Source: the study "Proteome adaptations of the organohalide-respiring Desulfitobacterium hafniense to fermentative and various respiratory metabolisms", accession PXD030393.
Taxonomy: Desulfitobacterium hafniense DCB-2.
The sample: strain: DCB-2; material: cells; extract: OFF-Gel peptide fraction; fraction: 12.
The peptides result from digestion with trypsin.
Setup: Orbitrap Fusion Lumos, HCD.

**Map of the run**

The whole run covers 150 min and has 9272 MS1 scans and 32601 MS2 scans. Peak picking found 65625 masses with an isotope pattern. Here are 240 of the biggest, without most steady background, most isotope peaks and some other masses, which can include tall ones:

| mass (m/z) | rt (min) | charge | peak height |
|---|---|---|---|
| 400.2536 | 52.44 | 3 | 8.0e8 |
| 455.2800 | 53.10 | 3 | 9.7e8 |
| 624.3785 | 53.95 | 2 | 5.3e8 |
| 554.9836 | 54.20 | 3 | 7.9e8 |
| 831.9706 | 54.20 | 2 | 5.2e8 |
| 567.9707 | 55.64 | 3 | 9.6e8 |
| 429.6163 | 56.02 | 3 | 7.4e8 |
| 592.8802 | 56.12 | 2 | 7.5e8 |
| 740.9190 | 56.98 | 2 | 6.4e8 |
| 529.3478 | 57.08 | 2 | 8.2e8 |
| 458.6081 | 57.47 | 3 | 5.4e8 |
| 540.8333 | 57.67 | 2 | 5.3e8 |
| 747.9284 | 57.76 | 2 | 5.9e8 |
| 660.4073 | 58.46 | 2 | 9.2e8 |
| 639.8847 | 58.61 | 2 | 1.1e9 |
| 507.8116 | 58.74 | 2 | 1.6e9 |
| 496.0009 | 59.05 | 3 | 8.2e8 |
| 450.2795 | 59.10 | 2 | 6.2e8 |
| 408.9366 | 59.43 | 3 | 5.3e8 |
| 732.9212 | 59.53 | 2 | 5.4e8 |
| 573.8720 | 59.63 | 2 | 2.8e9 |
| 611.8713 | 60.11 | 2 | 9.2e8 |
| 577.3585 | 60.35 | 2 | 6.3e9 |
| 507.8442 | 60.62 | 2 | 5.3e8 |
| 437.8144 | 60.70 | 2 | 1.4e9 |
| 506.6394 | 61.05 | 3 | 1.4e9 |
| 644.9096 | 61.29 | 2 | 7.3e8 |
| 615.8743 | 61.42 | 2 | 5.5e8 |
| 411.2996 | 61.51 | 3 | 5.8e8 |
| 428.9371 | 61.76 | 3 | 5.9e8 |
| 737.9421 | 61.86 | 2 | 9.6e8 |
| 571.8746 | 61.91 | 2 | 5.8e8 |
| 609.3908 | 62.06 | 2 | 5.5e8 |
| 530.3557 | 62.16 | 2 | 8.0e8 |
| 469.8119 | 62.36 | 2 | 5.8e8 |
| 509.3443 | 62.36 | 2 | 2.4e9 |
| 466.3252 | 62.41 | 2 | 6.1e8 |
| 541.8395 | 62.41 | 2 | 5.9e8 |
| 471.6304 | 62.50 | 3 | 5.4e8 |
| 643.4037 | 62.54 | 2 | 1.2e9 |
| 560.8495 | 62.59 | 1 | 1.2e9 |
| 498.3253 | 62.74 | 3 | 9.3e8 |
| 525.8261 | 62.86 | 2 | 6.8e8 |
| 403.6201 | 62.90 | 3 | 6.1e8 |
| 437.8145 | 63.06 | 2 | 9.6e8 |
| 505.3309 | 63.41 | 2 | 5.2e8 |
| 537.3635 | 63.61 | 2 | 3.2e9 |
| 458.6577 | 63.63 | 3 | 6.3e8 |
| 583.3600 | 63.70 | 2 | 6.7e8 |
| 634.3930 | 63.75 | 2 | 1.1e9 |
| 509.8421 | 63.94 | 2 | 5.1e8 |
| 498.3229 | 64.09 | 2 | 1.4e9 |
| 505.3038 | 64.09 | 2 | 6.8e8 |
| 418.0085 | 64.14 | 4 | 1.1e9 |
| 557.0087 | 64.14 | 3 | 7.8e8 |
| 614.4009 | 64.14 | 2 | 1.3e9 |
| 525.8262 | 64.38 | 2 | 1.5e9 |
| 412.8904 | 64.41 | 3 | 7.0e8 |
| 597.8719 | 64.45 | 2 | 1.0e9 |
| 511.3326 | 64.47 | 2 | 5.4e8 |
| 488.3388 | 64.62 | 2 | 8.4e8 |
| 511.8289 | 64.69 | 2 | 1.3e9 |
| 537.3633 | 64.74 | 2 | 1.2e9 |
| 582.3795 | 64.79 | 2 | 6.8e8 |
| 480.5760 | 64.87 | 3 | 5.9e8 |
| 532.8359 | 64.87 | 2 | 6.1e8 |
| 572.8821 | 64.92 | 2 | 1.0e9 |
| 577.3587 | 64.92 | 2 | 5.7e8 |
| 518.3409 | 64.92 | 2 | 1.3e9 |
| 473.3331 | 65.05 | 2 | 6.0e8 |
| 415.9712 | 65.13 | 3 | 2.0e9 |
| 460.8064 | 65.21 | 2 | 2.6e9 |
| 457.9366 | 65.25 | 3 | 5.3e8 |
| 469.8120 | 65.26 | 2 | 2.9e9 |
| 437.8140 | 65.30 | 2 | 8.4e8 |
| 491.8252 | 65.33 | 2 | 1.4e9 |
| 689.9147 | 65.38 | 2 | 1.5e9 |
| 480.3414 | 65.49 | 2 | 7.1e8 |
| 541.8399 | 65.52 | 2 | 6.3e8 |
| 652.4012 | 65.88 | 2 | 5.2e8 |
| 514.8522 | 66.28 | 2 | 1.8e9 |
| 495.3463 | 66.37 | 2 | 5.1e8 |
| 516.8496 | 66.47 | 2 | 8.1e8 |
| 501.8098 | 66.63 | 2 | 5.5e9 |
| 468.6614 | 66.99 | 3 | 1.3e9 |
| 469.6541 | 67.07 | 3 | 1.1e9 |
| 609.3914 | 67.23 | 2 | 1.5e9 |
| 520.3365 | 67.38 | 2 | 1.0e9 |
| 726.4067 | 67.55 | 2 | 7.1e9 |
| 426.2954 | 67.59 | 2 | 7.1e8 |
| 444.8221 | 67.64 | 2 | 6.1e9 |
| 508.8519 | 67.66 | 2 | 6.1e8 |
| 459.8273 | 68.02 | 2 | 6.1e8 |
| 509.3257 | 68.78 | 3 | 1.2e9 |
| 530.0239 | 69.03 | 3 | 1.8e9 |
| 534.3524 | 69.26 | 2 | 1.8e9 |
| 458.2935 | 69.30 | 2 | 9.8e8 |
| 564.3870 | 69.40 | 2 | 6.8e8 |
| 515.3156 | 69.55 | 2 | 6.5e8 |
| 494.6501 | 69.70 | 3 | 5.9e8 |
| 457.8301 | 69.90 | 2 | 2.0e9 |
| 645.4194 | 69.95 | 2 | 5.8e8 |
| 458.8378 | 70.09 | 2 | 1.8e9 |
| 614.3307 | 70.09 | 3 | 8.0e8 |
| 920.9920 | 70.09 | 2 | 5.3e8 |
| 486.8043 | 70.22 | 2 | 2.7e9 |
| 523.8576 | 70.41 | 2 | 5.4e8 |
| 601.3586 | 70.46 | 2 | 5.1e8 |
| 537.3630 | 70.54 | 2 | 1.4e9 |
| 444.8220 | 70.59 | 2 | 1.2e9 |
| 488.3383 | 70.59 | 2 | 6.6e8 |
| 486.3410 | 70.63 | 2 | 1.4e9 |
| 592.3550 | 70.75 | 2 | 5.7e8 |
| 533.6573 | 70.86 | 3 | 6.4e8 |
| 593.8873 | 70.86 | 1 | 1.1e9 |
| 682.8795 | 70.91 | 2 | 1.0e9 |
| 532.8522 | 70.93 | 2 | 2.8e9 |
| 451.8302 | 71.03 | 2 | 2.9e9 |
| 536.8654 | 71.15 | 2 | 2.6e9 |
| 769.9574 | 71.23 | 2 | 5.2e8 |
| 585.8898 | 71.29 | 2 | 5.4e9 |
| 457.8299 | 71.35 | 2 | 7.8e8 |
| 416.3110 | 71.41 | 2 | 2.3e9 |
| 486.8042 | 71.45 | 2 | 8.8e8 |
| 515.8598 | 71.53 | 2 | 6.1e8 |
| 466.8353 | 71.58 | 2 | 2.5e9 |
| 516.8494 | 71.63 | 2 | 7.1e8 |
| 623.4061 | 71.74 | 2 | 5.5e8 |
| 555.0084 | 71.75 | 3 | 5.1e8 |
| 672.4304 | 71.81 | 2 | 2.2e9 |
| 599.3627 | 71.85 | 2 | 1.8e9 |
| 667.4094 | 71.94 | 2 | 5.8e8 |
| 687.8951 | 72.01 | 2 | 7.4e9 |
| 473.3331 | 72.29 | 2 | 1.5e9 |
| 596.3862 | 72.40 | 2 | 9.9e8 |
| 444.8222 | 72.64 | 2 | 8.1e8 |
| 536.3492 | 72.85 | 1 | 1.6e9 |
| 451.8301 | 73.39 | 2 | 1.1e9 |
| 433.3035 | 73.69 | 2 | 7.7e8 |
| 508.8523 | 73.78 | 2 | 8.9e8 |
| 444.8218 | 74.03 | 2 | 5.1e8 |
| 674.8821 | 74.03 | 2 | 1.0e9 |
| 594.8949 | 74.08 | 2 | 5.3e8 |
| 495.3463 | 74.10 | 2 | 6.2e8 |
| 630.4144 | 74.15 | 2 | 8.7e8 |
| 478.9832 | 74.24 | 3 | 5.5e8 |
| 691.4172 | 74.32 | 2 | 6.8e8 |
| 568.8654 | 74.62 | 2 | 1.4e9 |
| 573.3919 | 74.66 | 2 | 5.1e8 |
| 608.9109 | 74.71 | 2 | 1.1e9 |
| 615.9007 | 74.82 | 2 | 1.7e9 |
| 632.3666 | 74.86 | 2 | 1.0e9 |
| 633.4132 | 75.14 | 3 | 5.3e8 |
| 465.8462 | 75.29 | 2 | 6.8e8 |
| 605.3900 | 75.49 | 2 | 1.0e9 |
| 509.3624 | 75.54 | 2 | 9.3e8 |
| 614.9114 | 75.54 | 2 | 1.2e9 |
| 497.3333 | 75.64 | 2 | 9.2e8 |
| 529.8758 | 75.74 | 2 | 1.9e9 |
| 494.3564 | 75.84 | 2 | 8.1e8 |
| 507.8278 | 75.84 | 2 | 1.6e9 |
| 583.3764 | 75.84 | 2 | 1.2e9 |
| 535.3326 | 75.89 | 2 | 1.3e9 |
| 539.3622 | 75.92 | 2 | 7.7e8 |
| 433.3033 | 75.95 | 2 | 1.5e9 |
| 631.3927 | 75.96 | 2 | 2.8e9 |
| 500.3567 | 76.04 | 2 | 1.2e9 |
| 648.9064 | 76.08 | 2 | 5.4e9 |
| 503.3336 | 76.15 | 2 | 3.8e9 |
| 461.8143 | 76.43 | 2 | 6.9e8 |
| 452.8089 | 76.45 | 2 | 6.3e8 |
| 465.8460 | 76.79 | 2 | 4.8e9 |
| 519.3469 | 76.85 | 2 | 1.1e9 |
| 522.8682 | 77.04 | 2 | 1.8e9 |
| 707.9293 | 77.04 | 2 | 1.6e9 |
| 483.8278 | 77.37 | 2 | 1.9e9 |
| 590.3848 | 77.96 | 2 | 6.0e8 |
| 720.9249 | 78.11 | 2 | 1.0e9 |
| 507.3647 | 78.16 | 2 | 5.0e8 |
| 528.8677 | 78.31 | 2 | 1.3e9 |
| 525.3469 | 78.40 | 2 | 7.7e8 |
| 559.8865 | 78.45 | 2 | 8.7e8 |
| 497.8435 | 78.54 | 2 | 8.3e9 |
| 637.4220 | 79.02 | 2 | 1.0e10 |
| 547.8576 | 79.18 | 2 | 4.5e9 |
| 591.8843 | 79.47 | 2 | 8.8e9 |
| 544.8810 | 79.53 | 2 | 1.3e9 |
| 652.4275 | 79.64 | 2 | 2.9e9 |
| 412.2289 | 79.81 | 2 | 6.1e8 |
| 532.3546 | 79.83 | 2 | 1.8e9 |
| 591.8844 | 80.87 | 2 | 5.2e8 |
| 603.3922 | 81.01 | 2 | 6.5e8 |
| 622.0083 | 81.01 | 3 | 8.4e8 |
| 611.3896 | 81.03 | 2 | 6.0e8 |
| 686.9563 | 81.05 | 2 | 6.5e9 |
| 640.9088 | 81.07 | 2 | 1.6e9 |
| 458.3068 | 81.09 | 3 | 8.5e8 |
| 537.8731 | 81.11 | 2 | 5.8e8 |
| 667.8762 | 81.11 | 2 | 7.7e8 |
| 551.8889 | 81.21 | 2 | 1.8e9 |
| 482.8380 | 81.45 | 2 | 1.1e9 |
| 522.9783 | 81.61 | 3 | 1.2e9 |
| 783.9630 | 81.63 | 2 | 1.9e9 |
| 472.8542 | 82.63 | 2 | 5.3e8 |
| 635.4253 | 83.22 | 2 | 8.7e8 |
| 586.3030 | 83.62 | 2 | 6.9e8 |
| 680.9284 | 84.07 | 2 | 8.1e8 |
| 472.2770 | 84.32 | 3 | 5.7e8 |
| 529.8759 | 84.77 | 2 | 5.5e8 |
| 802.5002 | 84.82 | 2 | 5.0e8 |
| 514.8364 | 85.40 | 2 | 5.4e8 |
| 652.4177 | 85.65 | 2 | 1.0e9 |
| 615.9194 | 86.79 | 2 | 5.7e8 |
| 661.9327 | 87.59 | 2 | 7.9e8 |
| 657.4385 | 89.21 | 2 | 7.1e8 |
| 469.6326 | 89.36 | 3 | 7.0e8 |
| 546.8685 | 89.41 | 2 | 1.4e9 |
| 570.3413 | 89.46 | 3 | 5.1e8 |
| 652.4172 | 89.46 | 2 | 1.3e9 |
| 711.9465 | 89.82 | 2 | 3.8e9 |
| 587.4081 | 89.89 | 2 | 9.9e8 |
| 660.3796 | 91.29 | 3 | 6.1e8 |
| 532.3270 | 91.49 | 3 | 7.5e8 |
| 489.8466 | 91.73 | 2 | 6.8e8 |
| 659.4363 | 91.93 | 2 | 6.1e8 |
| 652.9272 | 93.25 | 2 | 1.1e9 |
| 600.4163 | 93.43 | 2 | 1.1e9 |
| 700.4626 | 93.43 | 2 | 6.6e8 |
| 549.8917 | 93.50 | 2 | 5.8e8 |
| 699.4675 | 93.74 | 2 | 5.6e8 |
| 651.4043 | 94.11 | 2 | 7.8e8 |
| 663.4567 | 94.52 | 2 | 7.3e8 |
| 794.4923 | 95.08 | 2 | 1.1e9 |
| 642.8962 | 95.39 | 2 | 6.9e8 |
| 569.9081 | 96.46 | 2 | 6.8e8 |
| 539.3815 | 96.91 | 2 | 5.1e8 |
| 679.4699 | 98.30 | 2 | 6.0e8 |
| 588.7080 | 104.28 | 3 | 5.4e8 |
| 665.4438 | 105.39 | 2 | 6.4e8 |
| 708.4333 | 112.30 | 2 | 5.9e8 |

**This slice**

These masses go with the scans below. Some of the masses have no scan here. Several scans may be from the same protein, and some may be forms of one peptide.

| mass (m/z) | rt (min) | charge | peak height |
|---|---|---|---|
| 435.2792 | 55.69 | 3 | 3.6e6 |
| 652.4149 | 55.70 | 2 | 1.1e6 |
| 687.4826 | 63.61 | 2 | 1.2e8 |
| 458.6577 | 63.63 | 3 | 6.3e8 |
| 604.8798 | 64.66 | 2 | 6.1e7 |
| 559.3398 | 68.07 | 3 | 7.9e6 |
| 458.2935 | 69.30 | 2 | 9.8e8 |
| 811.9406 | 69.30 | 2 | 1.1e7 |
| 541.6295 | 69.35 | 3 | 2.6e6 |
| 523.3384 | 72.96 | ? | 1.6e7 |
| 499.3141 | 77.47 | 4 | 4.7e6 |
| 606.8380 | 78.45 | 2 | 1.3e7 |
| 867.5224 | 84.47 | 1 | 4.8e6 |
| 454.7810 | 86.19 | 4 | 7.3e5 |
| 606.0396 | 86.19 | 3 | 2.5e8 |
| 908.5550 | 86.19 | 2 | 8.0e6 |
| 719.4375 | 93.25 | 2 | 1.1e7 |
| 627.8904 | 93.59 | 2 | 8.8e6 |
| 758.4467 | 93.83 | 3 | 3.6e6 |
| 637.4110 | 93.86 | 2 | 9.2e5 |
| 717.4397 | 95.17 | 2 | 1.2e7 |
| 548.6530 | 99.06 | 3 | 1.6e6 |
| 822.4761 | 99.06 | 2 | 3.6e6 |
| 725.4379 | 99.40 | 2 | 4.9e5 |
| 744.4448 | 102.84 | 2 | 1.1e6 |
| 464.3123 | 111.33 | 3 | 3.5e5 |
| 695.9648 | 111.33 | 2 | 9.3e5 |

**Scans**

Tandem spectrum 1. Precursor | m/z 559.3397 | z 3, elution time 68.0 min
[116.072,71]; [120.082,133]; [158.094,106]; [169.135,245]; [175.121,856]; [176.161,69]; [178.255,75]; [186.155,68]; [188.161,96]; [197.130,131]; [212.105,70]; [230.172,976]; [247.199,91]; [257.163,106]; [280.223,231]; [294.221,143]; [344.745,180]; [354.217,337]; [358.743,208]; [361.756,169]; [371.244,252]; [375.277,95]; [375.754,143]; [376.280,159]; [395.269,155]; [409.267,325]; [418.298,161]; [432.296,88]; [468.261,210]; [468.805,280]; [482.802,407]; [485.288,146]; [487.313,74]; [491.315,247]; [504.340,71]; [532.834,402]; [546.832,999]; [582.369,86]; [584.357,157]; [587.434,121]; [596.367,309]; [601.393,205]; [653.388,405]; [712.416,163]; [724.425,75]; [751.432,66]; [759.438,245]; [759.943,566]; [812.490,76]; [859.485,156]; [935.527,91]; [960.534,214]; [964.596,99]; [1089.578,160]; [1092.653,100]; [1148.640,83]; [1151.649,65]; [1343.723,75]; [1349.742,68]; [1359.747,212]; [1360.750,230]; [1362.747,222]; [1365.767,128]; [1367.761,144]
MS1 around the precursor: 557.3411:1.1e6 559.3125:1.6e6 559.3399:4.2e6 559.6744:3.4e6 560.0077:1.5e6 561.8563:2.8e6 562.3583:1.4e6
Call: (tmt)-K(tmt)ETFQVNPVR
P(correct): 0.99
Next best: none
From: Type I-B CRISPR-associated protein Cas8b/Csh1 (Dhaf_3939, B8FSG5)
Assigned peaks:
120.082  immonium F
158.094  y1-NH3
169.135  internal-PV-CO
175.121  y1
197.130  internal-PV
212.105  internal-NP
230.172  intact tag
257.163  y2-NH3
294.221  b1++
354.217  y3-NH3
358.743  b2++
371.244  y3
409.267  b3++
468.261  y4-NH3
482.802  b4++
485.288  y4
546.832  b5++
584.357  y5
587.434  b1
596.367  b6++
653.388  b7++
712.416  y6
859.485  y7
960.534  y8
964.596  b4
1089.578  y9
1092.653  b5

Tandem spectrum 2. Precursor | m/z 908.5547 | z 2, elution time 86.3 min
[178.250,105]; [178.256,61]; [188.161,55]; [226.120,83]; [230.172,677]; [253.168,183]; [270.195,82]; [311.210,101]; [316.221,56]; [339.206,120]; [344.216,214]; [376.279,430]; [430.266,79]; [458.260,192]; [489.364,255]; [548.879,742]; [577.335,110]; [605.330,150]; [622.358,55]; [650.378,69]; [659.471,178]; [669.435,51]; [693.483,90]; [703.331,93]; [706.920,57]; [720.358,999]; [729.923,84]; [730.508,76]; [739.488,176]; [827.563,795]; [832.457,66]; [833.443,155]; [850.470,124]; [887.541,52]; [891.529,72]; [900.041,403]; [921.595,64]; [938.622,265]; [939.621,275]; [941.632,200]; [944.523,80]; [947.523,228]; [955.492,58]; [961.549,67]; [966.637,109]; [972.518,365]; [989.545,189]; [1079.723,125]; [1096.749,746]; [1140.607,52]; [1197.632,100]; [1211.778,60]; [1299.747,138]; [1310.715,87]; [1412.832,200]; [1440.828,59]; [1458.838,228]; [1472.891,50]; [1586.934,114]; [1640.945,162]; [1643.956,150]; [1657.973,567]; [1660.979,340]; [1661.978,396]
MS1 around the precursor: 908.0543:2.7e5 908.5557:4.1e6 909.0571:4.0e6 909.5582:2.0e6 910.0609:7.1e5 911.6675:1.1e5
Call: (tmt)-NNFDLRPAGIIK(tmt)
P(correct): 0.99
Next best: none
From: S-adenosylmethionine synthase (metK, B8FSB9)
Assigned peaks:
226.120  internal-PAG
230.172  intact tag
270.195  internal-LR
316.221  a1
339.206  internal-PAGI
344.216  b1
376.279  y1
430.266  a2
458.260  b2
489.364  y2
548.879  y8++
577.335  a3
605.330  b3
659.471  y4
703.331  b4-NH3
720.358  b4
730.508  y5
827.563  y6
833.443  b5
900.041  precursor-NH3++
961.549  a6
966.637  y7-NH3
972.518  b6-NH3
989.545  b6
1079.723  y8-NH3
1096.749  y8
1140.607  b8-NH3
1197.632  b9-NH3
1211.778  y9
1310.715  b10-NH3
1412.832  a11
1440.828  b11
1472.891  y11

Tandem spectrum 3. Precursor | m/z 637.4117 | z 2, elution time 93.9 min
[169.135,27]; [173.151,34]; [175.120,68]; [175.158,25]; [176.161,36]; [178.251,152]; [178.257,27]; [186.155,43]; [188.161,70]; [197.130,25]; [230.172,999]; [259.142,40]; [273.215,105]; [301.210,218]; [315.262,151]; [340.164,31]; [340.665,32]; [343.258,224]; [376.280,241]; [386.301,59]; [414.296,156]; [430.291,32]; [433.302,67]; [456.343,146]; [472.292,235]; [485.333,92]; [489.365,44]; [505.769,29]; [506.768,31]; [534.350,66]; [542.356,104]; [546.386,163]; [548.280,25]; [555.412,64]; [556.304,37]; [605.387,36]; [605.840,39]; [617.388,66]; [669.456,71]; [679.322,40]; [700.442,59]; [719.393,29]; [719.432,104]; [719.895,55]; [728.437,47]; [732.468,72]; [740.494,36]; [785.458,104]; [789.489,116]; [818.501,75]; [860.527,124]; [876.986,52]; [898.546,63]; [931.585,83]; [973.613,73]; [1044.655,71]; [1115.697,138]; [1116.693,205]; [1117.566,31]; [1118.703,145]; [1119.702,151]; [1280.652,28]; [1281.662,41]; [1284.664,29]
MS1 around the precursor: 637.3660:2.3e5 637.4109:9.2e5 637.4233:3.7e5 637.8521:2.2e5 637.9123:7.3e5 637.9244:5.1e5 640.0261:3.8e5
Call: (tmt)-ALAGWGIK(tmt)
P(correct): 0.99
Next best: none
From: Putative cell wall binding repeat 2-containing protein (Dhaf_2312, B8FTA9)
Assigned peaks:
230.172  intact tag
273.215  a1
301.210  b1
376.280  y1
386.301  a2
414.296  b2
485.333  b3
489.365  y2
542.356  b4
546.386  y3
700.442  a5
728.437  b5
732.468  y4
785.458  b6
789.489  y5
860.527  y6
898.546  b7
973.613  y7

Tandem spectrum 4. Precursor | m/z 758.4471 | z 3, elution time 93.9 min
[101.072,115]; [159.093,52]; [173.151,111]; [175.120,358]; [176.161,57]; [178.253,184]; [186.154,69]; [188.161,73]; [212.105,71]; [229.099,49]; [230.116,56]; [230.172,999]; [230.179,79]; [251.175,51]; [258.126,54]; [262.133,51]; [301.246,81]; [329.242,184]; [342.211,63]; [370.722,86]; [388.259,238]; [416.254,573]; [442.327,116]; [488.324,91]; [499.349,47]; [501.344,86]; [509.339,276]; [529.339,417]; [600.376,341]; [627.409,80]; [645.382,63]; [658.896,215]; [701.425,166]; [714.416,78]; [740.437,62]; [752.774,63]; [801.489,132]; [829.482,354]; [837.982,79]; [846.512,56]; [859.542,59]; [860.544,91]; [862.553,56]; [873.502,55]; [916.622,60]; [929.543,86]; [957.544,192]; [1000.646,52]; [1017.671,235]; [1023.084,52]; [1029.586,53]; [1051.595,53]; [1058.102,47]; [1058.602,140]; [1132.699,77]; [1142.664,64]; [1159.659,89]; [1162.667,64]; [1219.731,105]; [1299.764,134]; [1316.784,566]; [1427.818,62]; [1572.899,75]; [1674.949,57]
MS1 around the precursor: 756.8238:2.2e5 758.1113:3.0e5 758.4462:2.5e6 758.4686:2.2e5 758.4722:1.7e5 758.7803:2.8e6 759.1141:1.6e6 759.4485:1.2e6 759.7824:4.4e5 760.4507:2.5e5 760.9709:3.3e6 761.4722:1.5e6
Call: (tmt)-WLATGAQPSDTAK(tmt)SLLR
P(correct): 0.99
Next best: none
From: Small ribosomal subunit protein bS16 (rpsP, B8FRL6)
Assigned peaks:
101.072  immonium Q
159.093  immonium W
175.120  y1
212.105  internal-ATG-H2O
230.116  internal-ATG
230.172  intact tag
388.259  a1
416.254  b1
488.324  y4
501.344  a2
509.339  y7++
529.339  b2
600.376  b3
645.382  internal-DTAK(tmt)
658.896  y10++
701.425  b4
714.416  y11-NH3++
740.437  b5-H2O
752.774  precursor-NH3+++
801.489  a6
829.482  b6
916.622  y6
929.543  y16++
957.544  b7
1000.646  y7-NH3
1017.671  y7
1132.699  y8
1219.731  y9
1299.764  y10-NH3
1316.784  y10
1427.818  y11-NH3
1572.899  y13

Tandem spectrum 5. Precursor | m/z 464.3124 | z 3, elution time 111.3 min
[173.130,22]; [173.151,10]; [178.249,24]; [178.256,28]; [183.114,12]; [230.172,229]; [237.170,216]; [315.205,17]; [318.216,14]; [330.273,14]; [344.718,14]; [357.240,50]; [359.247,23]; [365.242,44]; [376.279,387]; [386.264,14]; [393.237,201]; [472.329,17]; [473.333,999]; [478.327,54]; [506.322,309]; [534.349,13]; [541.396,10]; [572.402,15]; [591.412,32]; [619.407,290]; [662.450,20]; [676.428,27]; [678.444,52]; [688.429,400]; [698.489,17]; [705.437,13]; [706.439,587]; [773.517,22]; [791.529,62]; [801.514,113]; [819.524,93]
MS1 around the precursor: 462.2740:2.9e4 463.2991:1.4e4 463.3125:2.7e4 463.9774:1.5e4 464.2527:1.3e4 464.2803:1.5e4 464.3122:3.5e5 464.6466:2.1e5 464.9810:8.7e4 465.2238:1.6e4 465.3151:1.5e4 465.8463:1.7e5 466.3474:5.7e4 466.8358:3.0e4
Call: (tmt)-YLLSLVPK(tmt)
P(correct): 0.99
Next best: none
From: Putative cell wall binding repeat 2-containing protein (Dhaf_2312, B8FTA9)
Assigned peaks:
230.172  intact tag
237.170  y2++
365.242  a1
376.279  y1
393.237  b1
473.333  y2
478.327  a2
506.322  b2
572.402  y3
591.412  a3
619.407  b3
678.444  a4
688.429  b4-H2O
706.439  b4
791.529  a5
801.514  b5-H2O
819.524  b5

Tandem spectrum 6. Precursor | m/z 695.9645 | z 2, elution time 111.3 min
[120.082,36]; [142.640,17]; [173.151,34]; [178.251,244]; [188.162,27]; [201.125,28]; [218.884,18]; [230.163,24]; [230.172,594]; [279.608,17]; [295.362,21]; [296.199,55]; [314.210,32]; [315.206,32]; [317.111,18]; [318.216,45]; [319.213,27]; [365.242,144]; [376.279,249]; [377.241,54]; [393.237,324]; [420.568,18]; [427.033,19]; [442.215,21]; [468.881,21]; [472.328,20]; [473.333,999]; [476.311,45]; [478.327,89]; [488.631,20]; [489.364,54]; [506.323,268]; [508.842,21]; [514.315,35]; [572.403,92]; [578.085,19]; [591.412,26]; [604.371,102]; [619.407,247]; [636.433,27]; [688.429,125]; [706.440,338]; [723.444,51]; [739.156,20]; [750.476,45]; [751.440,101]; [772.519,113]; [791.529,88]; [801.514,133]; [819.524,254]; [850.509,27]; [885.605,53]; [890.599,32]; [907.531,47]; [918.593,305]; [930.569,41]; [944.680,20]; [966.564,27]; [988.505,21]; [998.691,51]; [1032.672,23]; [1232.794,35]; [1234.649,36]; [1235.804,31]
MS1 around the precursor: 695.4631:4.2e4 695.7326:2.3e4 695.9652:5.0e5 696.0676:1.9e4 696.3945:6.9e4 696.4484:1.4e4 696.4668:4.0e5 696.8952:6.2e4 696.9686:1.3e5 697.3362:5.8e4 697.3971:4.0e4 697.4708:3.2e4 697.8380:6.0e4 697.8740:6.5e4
The same neutral mass as scan 5, at another charge and at about the same time. The peaks in common include that scan's b1, b2, b3, b4, b5, y1, y2 and y3.
Call: (tmt)-YLLSLVPK(tmt)
P(correct): 0.99
Next best: none
From: Putative cell wall binding repeat 2-containing protein (Dhaf_2312, B8FTA9)
Assigned peaks:
201.125  internal-LS
230.172  intact tag
296.199  internal-LLS-H2O
314.210  internal-LLS
365.242  a1
376.279  y1
393.237  b1
473.333  y2
478.327  a2
506.323  b2
572.403  y3
591.412  a3
619.407  b3
688.429  b4-H2O
706.440  b4
772.519  y5
791.529  a5
801.514  b5-H2O
819.524  b5
885.605  y6
890.599  a6
918.593  b6
998.691  y7
Likely co-fragmented peptide: (tmt)-FVAGFVGSPPM(ox)NFIK(tmt) (3+), giving b2 476.311, y2 489.364, b4 604.371, y3 636.433, y4 750.476, b5 751.440, b6 850.509, b7 907.531

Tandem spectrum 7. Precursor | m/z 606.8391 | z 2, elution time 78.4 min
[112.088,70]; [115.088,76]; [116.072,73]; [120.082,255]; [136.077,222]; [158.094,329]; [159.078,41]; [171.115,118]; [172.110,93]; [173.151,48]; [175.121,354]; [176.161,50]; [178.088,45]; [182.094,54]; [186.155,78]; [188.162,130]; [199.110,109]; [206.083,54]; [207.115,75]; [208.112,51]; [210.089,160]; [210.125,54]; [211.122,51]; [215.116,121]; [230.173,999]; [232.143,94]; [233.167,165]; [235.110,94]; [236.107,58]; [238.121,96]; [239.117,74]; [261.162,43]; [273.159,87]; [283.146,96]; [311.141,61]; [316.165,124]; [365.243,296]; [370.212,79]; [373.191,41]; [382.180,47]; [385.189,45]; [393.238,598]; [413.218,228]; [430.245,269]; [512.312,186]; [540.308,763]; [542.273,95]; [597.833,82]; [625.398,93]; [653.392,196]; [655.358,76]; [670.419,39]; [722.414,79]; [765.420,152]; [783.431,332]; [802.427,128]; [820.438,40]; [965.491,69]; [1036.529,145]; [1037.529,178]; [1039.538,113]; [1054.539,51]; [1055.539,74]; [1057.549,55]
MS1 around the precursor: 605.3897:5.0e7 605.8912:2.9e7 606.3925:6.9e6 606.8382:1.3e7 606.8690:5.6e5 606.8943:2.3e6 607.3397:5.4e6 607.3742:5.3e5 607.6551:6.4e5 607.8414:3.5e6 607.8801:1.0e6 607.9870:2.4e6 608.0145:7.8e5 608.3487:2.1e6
Call: not identified

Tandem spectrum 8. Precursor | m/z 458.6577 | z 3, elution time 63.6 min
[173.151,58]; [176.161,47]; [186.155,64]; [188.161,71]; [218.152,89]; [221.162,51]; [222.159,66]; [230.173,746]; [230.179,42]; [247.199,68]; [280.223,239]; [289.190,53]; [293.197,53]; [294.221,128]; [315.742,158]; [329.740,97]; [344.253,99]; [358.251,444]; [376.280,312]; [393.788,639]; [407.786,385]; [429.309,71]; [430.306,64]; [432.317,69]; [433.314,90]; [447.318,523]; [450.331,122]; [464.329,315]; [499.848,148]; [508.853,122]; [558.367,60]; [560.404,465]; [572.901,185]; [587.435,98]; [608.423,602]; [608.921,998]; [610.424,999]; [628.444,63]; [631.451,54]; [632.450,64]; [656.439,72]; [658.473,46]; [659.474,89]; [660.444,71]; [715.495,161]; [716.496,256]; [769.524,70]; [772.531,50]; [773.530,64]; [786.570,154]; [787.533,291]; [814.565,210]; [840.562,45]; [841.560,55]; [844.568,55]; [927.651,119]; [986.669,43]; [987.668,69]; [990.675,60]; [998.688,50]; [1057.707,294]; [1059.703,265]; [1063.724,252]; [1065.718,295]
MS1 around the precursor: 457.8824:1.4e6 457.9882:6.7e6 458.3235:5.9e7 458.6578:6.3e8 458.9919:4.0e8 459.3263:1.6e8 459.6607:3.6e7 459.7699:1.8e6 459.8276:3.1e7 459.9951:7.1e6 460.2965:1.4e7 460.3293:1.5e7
Call: (tmt)-K(tmt)AGVLAK(tmt)
P(correct): 0.99
Next best: none
From: Small ribosomal subunit protein bS16 (rpsP, B8FRL6)
Assigned peaks:
230.173  intact tag
294.221  b1++
329.740  b2++
358.251  b3++
376.280  y1
407.786  b4++
429.309  y2-H2O
447.318  y2
464.329  b5++
499.848  b6++
560.404  y3
587.435  b1
658.473  b2
659.474  y4
715.495  b3
716.496  y5
786.570  a4
787.533  y6
814.565  b4
927.651  b5
998.688  b6

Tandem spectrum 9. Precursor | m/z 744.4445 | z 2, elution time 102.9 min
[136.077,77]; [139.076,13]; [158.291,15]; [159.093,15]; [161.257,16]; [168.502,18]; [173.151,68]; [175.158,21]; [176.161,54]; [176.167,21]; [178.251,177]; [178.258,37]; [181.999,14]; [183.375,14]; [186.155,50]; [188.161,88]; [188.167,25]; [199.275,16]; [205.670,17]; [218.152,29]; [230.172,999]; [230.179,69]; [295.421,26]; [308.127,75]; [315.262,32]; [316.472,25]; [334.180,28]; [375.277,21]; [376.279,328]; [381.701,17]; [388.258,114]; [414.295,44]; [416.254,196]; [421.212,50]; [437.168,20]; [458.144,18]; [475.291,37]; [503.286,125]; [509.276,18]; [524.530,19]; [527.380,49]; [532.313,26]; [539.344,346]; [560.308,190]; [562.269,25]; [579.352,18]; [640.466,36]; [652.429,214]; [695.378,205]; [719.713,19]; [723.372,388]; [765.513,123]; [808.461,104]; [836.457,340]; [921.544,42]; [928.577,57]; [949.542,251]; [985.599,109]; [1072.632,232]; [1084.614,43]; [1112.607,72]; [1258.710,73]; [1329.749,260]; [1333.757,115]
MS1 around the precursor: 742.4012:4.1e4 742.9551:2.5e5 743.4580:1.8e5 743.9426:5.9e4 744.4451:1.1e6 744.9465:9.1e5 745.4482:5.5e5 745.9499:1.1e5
Call: (tmt)-WSGYLLYK(tmt)
P(correct): 0.99
Next best: none
From: Type I-B CRISPR-associated protein Cas8b/Csh1 (Dhaf_3939, B8FSG5)
Assigned peaks:
136.077  immonium Y
159.093  immonium W
230.172  intact tag
308.127  internal-SGY
334.180  internal-GYL
376.279  y1
388.258  a1
416.254  b1
421.212  internal-SGYL
475.291  a2
503.286  b2
532.313  a3
539.344  y2
560.308  b3
652.429  y3
695.378  a4
723.372  b4
765.513  y4
808.461  a5
836.457  b5
921.544  a6
928.577  y5
949.542  b6
985.599  y6
1072.632  y7
1084.614  a7
1112.607  b7

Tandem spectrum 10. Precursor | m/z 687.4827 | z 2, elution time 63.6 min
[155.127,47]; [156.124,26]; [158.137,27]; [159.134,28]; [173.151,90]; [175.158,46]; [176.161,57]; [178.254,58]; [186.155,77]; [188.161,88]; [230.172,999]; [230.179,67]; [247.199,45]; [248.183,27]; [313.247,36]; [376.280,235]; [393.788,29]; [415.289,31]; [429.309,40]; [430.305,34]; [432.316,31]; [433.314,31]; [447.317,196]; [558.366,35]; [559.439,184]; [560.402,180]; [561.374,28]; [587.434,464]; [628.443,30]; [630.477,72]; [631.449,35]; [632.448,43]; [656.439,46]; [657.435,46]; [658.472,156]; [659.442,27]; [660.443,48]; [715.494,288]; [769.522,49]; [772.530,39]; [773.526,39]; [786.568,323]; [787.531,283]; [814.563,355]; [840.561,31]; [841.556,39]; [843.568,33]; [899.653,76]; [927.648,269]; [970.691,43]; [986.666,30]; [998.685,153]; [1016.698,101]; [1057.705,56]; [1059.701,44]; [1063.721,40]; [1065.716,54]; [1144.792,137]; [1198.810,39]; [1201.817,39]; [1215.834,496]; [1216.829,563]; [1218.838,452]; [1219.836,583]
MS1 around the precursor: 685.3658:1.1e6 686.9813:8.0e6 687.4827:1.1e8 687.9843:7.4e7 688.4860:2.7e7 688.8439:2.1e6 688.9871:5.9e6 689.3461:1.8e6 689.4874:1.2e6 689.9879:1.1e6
The same neutral mass as scan 8, in a different charge state and at about the same time. Recurring here: scan 8's b3, b4, b5, b6, y1, y2, y3 and y6.
Call: (tmt)-K(tmt)AGVLAK(tmt)
P(correct): 0.99
Next best: none
From: Small ribosomal subunit protein bS16 (rpsP, B8FRL6)
Assigned peaks:
230.172  intact tag
376.280  y1
429.309  y2-H2O
447.317  y2
559.439  a1
560.402  y3
587.434  b1
630.477  a2
658.472  b2
715.494  b3
786.568  a4
787.531  y6
814.563  b4
899.653  a5
927.648  b5
970.691  a6
998.685  b6

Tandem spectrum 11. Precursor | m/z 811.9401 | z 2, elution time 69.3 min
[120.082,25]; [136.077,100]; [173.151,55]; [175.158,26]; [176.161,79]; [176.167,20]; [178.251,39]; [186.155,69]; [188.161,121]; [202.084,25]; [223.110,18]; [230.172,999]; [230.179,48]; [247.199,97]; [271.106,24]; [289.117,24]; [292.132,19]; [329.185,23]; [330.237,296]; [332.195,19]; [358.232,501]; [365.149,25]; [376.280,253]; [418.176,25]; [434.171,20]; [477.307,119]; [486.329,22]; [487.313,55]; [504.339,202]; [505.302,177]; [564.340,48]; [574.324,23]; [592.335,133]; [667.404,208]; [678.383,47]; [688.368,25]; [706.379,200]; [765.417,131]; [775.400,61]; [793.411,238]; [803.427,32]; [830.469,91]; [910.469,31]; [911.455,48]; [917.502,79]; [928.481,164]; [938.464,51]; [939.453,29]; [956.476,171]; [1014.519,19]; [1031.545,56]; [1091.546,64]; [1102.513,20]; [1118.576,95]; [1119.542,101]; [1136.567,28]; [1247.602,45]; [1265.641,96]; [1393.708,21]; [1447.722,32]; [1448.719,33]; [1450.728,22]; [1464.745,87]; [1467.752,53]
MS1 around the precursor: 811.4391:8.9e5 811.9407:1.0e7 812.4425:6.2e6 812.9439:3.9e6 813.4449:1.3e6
Call: (tmt)-QFSNSYYQK(tmt)
P(correct): 0.99
Next best: none
From: Type I-B CRISPR-associated protein Cas8b/Csh1 (Dhaf_3939, B8FSG5)
Assigned peaks:
120.082  immonium F
136.077  immonium Y
202.084  internal-SN
230.172  intact tag
271.106  internal-SNS-H2O
289.117  internal-SNS
292.132  internal-YQ
330.237  a1
358.232  b1
365.149  internal-NSY
376.280  y1
477.307  a2
486.329  y2-H2O
487.313  y2-NH3
504.339  y2
505.302  b2
564.340  a3
574.324  b3-H2O
592.335  b3
667.404  y3
678.383  a4
688.368  b4-H2O
706.379  b4
765.417  a5
775.400  b5-H2O
793.411  b5
803.427  precursor-NH3++
830.469  y4
917.502  y5
928.481  a6
938.464  b6-H2O
939.453  b6-NH3
956.476  b6
1014.519  y6-NH3
1031.545  y6
1091.546  a7
1102.513  b7-NH3
1118.576  y7
1119.542  b7
1247.602  b8
1265.641  y8

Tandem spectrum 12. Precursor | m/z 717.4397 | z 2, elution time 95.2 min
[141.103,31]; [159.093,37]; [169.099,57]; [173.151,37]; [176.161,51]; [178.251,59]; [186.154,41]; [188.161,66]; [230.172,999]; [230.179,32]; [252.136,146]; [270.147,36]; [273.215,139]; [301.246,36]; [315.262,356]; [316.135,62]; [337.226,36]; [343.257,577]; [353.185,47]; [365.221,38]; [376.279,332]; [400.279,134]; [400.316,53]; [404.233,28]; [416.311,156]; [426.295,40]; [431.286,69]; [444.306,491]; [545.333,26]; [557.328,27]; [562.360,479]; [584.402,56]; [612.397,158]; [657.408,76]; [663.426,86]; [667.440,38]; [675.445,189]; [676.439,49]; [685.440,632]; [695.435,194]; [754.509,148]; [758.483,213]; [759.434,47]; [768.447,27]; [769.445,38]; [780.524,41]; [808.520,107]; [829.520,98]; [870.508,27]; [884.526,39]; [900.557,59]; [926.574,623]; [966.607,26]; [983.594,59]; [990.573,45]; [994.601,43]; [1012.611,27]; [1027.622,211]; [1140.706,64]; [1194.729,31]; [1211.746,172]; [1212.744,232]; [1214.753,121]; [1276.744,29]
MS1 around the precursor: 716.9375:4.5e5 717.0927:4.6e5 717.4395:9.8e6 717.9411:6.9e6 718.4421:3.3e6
Call: (tmt)-LTPAM(ox)IWK(tmt)
P(correct): 0.99
Next best: none
From: Type I-B CRISPR-associated protein Cas8b/Csh1 (Dhaf_3939, B8FSG5)
Assigned peaks:
159.093  immonium W
230.172  intact tag
252.136  internal-TPA-H2O
270.147  internal-TPA
315.262  a1
316.135  internal-PAM(ox)
343.257  b1
376.279  y1
416.311  a2
426.295  b2-H2O
444.306  b2
545.333  y2-NH3
562.360  y2
584.402  a4
612.397  b4
675.445  y3
685.440  precursor-CH4SO++
695.435  b5-CH4SO
758.483  y4-CH4SO
759.434  b5
808.520  b6-CH4SO
829.520  y5-CH4SO
926.574  y6-CH4SO
990.573  y6
994.601  b7-CH4SO
1027.622  y7-CH4SO

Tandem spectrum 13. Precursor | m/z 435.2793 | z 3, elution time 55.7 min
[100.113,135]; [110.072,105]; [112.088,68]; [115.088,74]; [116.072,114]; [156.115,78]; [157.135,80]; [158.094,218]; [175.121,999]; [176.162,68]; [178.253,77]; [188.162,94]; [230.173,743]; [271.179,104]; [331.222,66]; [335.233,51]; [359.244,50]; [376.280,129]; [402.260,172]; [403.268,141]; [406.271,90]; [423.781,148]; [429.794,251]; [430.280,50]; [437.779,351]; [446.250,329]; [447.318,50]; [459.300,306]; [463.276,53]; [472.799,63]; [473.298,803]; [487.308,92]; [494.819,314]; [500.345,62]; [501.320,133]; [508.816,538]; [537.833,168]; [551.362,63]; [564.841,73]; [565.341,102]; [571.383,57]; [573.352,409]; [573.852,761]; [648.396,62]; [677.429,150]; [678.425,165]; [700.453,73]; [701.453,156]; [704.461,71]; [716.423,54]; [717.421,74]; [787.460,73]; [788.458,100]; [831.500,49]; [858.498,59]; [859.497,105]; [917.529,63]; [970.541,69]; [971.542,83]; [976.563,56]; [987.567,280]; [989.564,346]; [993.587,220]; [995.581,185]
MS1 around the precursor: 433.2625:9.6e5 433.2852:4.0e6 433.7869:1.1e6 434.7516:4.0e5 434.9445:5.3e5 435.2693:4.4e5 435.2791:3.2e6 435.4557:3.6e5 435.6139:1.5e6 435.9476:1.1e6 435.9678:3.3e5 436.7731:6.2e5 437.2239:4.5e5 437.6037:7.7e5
Call: (tmt)-TDK(tmt)AAALR
P(correct): 0.99
Next best: none
From: S-adenosylmethionine synthase (metK, B8FSB9)
Assigned peaks:
112.088  immonium R-NH3
158.094  y1-NH3
175.121  y1
230.173  intact tag
271.179  y2-NH3
331.222  b1
359.244  y3
402.260  b3++
429.794  y6++
430.280  y4
437.779  b4++
446.250  b2
473.298  b5++
487.308  y7++
500.345  internal-K(tmt)AA
501.320  y5
508.816  b6++
571.383  internal-K(tmt)AAA

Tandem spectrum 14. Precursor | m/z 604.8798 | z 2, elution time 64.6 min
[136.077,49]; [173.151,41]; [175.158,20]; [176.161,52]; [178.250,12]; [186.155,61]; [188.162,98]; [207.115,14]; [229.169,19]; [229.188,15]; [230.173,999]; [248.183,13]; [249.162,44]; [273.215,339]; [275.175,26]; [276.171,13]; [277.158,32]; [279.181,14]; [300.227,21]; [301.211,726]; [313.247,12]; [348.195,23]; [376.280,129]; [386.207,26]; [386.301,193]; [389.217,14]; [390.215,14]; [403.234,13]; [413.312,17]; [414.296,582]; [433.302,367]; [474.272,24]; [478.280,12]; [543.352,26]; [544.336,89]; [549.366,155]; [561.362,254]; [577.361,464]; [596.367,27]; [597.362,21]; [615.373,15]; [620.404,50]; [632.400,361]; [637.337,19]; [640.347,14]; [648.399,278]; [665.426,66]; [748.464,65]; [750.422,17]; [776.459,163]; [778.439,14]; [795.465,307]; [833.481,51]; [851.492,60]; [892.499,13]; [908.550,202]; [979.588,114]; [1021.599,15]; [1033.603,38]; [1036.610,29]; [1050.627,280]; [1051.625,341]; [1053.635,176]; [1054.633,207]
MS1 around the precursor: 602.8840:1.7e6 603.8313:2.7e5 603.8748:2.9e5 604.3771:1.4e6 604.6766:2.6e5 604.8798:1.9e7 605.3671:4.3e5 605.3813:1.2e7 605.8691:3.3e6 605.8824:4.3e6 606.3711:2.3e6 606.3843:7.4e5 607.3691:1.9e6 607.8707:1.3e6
Call: (tmt)-ALYAQGK(tmt)
P(correct): 0.99
Next best: none
From: Type I-B CRISPR-associated protein Cas8b/Csh1 (Dhaf_3939, B8FSG5)
Assigned peaks:
136.077  immonium Y
230.173  intact tag
249.162  internal-LY-CO
273.215  a1
277.158  internal-LY
301.211  b1
348.195  internal-LYA
376.280  y1
386.301  a2
414.296  b2
433.302  y2
543.352  y3-H2O
544.336  y3-NH3
549.366  a3
561.362  y3
577.361  b3
596.367  precursor-NH3++
615.373  y4-NH3
620.404  a4
632.400  y4
648.399  b4
748.464  a5
776.459  b5
778.439  y5-NH3
795.465  y5
833.481  b6
908.550  y6

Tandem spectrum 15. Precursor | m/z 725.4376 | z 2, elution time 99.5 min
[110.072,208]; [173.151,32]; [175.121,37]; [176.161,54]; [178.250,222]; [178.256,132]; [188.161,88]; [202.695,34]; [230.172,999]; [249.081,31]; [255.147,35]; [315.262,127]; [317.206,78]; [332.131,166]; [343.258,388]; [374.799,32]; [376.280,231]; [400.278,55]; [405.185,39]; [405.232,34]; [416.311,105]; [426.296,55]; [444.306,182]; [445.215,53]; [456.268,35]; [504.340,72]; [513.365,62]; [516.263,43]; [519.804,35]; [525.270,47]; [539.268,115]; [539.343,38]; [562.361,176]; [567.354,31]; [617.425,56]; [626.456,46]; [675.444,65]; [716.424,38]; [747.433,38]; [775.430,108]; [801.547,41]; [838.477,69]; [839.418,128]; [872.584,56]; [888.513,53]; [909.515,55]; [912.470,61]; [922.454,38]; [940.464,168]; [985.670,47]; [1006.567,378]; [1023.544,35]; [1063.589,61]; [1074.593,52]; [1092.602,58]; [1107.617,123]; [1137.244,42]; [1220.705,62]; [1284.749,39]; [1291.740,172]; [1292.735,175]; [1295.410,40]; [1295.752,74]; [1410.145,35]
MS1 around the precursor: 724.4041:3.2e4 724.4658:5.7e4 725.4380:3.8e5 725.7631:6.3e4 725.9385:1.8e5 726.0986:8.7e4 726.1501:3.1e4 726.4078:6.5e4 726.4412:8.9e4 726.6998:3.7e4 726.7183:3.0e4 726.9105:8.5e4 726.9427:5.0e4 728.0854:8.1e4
Against scan 12, this peptide measures about 16.00 Da heavier. Recurring here: scan 12's b1, b2, y1, y2 and y3. Moved by the same mass: scan 12's b5 to 775.430, y6 to 1006.567.
Call: (tmt)-LTPAM(diox)IWK(tmt)
P(correct): 0.90
Next best: none
From: Type I-B CRISPR-associated protein Cas8b/Csh1 (Dhaf_3939, B8FSG5)
Assigned peaks:
230.172  intact tag
315.262  a1
332.131  internal-PAM(diox)
343.258  b1
376.280  y1
416.311  a2
426.296  b2-H2O
444.306  b2
445.215  internal-PAM(diox)I
513.365  a3
562.361  y2
675.444  y3
747.433  a5
775.430  b5
838.477  y4
888.513  b6
909.515  y5
1006.567  y6
1074.593  b7
1107.617  y7

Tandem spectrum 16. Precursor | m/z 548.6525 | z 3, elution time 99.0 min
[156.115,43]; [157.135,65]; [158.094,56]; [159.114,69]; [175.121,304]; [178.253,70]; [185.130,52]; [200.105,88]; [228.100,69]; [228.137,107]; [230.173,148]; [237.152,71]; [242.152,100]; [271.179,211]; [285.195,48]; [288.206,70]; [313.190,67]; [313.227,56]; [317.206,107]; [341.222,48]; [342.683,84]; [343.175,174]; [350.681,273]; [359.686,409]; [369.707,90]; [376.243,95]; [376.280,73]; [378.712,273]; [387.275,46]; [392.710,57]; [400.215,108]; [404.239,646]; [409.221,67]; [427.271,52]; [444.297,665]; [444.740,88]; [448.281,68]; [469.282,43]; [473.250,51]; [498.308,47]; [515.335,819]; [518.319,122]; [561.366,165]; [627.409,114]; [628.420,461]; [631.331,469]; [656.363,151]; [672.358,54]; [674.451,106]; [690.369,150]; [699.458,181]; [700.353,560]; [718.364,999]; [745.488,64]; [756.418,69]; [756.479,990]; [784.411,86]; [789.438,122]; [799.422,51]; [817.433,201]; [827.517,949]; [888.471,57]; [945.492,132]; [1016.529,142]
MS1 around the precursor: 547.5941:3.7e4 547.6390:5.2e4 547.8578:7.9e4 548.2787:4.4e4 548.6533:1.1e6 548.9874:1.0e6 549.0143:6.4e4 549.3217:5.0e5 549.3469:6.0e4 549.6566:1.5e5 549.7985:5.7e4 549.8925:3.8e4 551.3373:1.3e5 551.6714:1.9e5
Call: (tmt)-SSP(ox)NSVAGALAGVLR
P(correct): 0.75
Next best: none
From: Stage V sporulation protein S (Dhaf_3101, B8G063), if the peptide is right
Assigned peaks:
157.135  internal-AL-CO
158.094  y1-NH3
175.121  y1
185.130  internal-AL
200.105  internal-AGA
228.100  internal-P(ox)N
228.137  internal-VAG
230.173  intact tag
242.152  internal-GAL
271.179  y2-NH3
288.206  y2
313.190  internal-AGAL
317.206  b1
341.222  internal-LAGV
376.243  a2
387.275  y3
404.239  b2
427.271  y4-NH3
444.297  y4
498.308  y5-NH3
515.335  y5
628.420  y6
631.331  b4
690.369  a5
699.458  y7
700.353  b5-H2O
718.364  b5
756.479  y8
789.438  a6
799.422  b6-H2O
817.433  b6
827.517  y9
888.471  b7
945.492  b8
1016.529  b9

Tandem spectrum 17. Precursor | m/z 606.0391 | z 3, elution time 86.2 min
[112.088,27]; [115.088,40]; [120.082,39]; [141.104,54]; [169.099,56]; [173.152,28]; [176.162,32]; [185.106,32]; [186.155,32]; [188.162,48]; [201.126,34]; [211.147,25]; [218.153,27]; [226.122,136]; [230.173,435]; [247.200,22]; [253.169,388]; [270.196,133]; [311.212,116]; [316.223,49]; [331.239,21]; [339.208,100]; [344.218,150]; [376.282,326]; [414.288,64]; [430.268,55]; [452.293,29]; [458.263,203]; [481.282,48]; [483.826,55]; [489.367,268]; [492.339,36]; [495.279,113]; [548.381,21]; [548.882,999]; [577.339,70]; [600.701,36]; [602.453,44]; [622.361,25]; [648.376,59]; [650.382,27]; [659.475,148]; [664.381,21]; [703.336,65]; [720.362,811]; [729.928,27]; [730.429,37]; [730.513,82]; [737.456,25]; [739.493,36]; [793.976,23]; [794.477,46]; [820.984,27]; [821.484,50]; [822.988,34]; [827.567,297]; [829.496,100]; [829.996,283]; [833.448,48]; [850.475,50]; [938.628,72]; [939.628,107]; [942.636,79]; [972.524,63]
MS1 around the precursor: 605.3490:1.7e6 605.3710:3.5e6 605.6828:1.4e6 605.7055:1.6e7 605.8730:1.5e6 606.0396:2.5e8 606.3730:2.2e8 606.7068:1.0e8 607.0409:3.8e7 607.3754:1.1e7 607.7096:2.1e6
Same neutral mass as scan 2, in a different charge state and at about the same time. Shared peaks include that scan's b4, b5, y1, y2, y4, y5, y6 and y8++.
Call: (tmt)-NNFDLRPAGIIK(tmt)
P(correct): 0.99
Next best: none
From: S-adenosylmethionine synthase (metK, B8FSB9)
Assigned peaks:
112.088  immonium R-NH3
120.082  immonium F
141.104  internal-PA-CO
169.099  internal-PA
226.122  internal-PAG
230.173  intact tag
270.196  internal-LR
316.223  a1
339.208  internal-PAGI
344.218  b1
376.282  y1
414.288  y6++
430.268  a2
452.293  internal-PAGII
458.263  b2
483.826  y7-NH3++
489.367  y2
492.339  y7++
495.279  b6++
548.882  y8++
577.339  a3
602.453  y3
659.475  y4
664.381  b10++
703.336  b4-NH3
720.362  b4
730.513  y5
827.567  y6
833.448  b5
972.524  b6-NH3

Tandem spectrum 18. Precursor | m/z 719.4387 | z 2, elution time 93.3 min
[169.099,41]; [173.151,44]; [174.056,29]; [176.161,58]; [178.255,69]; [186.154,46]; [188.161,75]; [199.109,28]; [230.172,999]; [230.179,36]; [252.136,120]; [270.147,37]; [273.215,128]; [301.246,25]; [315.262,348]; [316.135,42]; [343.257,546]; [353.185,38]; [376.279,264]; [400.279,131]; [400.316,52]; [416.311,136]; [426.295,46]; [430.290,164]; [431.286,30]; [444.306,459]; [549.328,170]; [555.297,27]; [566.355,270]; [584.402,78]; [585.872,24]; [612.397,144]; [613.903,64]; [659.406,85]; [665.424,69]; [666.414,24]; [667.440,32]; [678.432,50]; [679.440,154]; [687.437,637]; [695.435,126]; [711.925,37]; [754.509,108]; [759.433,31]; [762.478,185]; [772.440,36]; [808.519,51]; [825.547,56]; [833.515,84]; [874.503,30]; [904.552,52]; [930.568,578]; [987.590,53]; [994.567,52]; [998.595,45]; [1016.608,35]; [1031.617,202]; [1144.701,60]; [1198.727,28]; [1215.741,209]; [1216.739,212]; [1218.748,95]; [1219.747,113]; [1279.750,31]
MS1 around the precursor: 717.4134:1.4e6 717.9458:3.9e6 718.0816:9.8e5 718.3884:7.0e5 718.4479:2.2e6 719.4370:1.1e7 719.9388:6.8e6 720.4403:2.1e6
Relative to scan 12, the neutral mass is about 4.00 Da heavier. The peaks in common include that scan's b1, b2, b4, b5 and y1. Shifted by that mass: scan 12's y2 to 566.355, y3 to 679.440, y6 to 994.567.
Call: (tmt)-LTPAM(ox)IW(kyn)K(tmt)
P(correct): 0.90
Next best: none
From: Type I-B CRISPR-associated protein Cas8b/Csh1 (Dhaf_3939, B8FSG5)
Assigned peaks:
230.172  intact tag
252.136  internal-TPA-H2O
270.147  internal-TPA
315.262  a1
316.135  internal-PAM(ox)
343.257  b1
376.279  y1
416.311  a2
426.295  b2-H2O
444.306  b2
549.328  y2-NH3
566.355  y2
584.402  a4
612.397  b4
679.440  y3
687.437  precursor-CH4SO++
695.435  b5-CH4SO
759.433  b5
762.478  y4-CH4SO
808.519  b6-CH4SO
833.515  y5-CH4SO
930.568  y6-CH4SO
994.567  y6
998.595  b7-CH4SO
1031.617  y7-CH4SO

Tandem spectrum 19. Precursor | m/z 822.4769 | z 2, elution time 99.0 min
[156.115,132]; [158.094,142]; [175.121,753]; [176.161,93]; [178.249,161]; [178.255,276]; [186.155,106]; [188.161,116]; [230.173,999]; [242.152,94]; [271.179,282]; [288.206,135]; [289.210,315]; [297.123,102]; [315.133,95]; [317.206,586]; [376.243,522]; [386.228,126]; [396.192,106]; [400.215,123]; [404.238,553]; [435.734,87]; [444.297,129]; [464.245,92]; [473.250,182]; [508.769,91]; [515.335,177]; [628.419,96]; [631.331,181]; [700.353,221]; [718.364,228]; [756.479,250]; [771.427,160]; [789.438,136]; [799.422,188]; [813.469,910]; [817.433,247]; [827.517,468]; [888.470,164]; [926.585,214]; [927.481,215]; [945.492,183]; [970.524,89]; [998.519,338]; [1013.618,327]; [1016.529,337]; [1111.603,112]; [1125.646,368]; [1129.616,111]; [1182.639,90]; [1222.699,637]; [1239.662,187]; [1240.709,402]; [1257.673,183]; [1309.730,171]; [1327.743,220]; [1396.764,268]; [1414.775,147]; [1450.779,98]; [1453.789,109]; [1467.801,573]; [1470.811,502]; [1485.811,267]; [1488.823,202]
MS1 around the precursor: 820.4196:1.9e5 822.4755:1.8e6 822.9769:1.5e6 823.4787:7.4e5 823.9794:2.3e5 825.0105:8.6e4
Call: (tmt)-SSP(ox)NSVAGALAGVLR
P(correct): 0.75
Next best: none
From: Stage V sporulation protein S (Dhaf_3101, B8G063), if the peptide is right
Assigned peaks:
158.094  y1-NH3
175.121  y1
230.173  intact tag
242.152  internal-GAL
271.179  y2-NH3
288.206  y2
289.210  a1
297.123  internal-SP(ox)N-H2O
315.133  internal-SP(ox)N
317.206  b1
376.243  a2
386.228  b2-H2O
404.238  b2
444.297  y4
515.335  y5
628.419  y6
631.331  b4
700.353  b5-H2O
718.364  b5
756.479  y8
789.438  a6
799.422  b6-H2O
813.469  precursor-H2O++
817.433  b6
827.517  y9
888.470  b7
926.585  y10
927.481  b8-H2O
945.492  b8
998.519  b9-H2O
1013.618  y11
1016.529  b9
1111.603  b10-H2O
1129.616  b10
1182.639  b11-H2O
1222.699  y13-H2O
1239.662  b12-H2O
1240.709  y13
1257.673  b12
1309.730  y14-H2O
1327.743  y14

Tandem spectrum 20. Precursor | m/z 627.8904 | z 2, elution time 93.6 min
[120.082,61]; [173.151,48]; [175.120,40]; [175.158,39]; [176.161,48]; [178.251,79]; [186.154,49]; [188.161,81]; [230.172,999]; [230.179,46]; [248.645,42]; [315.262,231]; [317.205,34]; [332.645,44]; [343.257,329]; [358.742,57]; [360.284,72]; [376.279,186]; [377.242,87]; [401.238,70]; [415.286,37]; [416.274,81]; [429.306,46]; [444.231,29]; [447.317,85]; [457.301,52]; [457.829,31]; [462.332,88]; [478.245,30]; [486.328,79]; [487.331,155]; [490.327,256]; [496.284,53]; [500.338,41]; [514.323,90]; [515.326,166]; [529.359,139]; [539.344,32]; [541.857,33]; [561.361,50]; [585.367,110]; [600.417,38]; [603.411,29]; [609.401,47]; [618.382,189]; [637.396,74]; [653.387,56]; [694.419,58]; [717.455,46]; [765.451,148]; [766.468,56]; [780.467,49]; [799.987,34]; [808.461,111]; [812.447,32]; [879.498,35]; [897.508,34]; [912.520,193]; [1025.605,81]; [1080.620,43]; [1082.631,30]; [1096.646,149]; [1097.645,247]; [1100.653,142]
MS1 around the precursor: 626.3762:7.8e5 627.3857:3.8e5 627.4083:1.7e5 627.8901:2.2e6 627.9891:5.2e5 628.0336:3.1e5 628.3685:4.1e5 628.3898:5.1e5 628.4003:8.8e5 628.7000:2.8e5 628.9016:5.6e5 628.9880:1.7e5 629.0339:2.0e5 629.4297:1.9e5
Call: (tmt)-LFFGNAK(tmt)
P(correct): 0.99
Next best: none
From: Uncharacterized protein (Dhaf_4181, B8FTU7)
Assigned peaks:
120.082  immonium F
230.172  intact tag
315.262  a1
343.257  b1
376.279  y1
429.306  y2-H2O
447.317  y2
462.332  a2
490.327  b2
561.361  y3
609.401  a3
618.382  y4
637.396  b3
694.419  b4
765.451  y5
780.467  a5
808.461  b5
879.498  b6
912.520  y6

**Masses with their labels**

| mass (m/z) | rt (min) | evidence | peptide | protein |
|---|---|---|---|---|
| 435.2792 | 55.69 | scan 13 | (tmt)-TDK(tmt)AAALR | metK |
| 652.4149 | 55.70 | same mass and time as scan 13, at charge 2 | (tmt)-TDK(tmt)AAALR | metK |
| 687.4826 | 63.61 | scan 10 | (tmt)-K(tmt)AGVLAK(tmt) | rpsP |
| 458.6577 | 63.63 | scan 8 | (tmt)-K(tmt)AGVLAK(tmt) | rpsP |
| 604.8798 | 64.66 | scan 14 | (tmt)-ALYAQGK(tmt) | Type I-B CRISPR-associated protein Cas8b/Csh1 (B8FSG5) |
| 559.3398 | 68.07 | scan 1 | (tmt)-K(tmt)ETFQVNPVR | Type I-B CRISPR-associated protein Cas8b/Csh1 (B8FSG5) |
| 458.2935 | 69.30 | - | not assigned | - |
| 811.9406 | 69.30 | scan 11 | (tmt)-QFSNSYYQK(tmt) | Type I-B CRISPR-associated protein Cas8b/Csh1 (B8FSG5) |
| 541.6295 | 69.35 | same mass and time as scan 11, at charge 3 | (tmt)-QFSNSYYQK(tmt) | Type I-B CRISPR-associated protein Cas8b/Csh1 (B8FSG5) |
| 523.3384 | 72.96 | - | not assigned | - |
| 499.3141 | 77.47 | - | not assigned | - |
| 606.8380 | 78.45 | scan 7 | not assigned | - |
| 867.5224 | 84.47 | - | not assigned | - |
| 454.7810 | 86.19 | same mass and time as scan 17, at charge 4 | (tmt)-NNFDLRPAGIIK(tmt) | metK |
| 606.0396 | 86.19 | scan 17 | (tmt)-NNFDLRPAGIIK(tmt) | metK |
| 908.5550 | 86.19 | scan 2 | (tmt)-NNFDLRPAGIIK(tmt) | metK |
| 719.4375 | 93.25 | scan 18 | (tmt)-LTPAM(ox)IW(kyn)K(tmt) | Type I-B CRISPR-associated protein Cas8b/Csh1 (B8FSG5) |
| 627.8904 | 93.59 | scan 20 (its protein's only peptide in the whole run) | (tmt)-LFFGNAK(tmt) | Uncharacterized protein (B8FTU7) (rests on one peptide) |
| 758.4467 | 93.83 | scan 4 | (tmt)-WLATGAQPSDTAK(tmt)SLLR | rpsP |
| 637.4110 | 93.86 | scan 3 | (tmt)-ALAGWGIK(tmt) | Putative cell wall binding repeat 2-containing protein (B8FTA9) |
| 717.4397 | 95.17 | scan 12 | (tmt)-LTPAM(ox)IWK(tmt) | Type I-B CRISPR-associated protein Cas8b/Csh1 (B8FSG5) |
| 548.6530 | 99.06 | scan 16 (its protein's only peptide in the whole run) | (tmt)-SSP(ox)NSVAGALAGVLR (uncertain) | Stage V sporulation protein S (B8G063), if the peptide is right (rests on one peptide) |
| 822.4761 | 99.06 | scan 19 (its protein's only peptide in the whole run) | (tmt)-SSP(ox)NSVAGALAGVLR (uncertain) | Stage V sporulation protein S (B8G063), if the peptide is right (rests on one peptide) |
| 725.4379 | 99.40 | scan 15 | (tmt)-LTPAM(diox)IWK(tmt) | Type I-B CRISPR-associated protein Cas8b/Csh1 (B8FSG5) |
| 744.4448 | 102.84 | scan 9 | (tmt)-WSGYLLYK(tmt) | Type I-B CRISPR-associated protein Cas8b/Csh1 (B8FSG5) |
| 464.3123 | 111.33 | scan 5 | (tmt)-YLLSLVPK(tmt) | Putative cell wall binding repeat 2-containing protein (B8FTA9) |
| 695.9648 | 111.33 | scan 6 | (tmt)-YLLSLVPK(tmt) | Putative cell wall binding repeat 2-containing protein (B8FTA9) |

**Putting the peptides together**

- Scans 1, 9, 11, 12, 14, 15 and 18: 5 peptides of Type I-B CRISPR-associated protein Cas8b/Csh1 (Dhaf_3939, B8FSG5). These scans cover residues 68-77, 542-548, 570-578, 595-602 and 653-660 of its 685 residues.
- Scans 2, 13 and 17: 2 peptides of S-adenosylmethionine synthase (metK, B8FSB9). These scans cover residues 343-354 and 384-391 of its 396 residues.
- Scans 3, 5 and 6: 2 peptides of Putative cell wall binding repeat 2-containing protein (Dhaf_2312, B8FTA9). These scans cover residues 415-422 and 643-650 of its 769 residues.
- Scans 4, 8 and 10: 2 peptides of Small ribosomal subunit protein bS16 (rpsP, B8FRL6). These scans cover residues 59-82 of its 88 residues.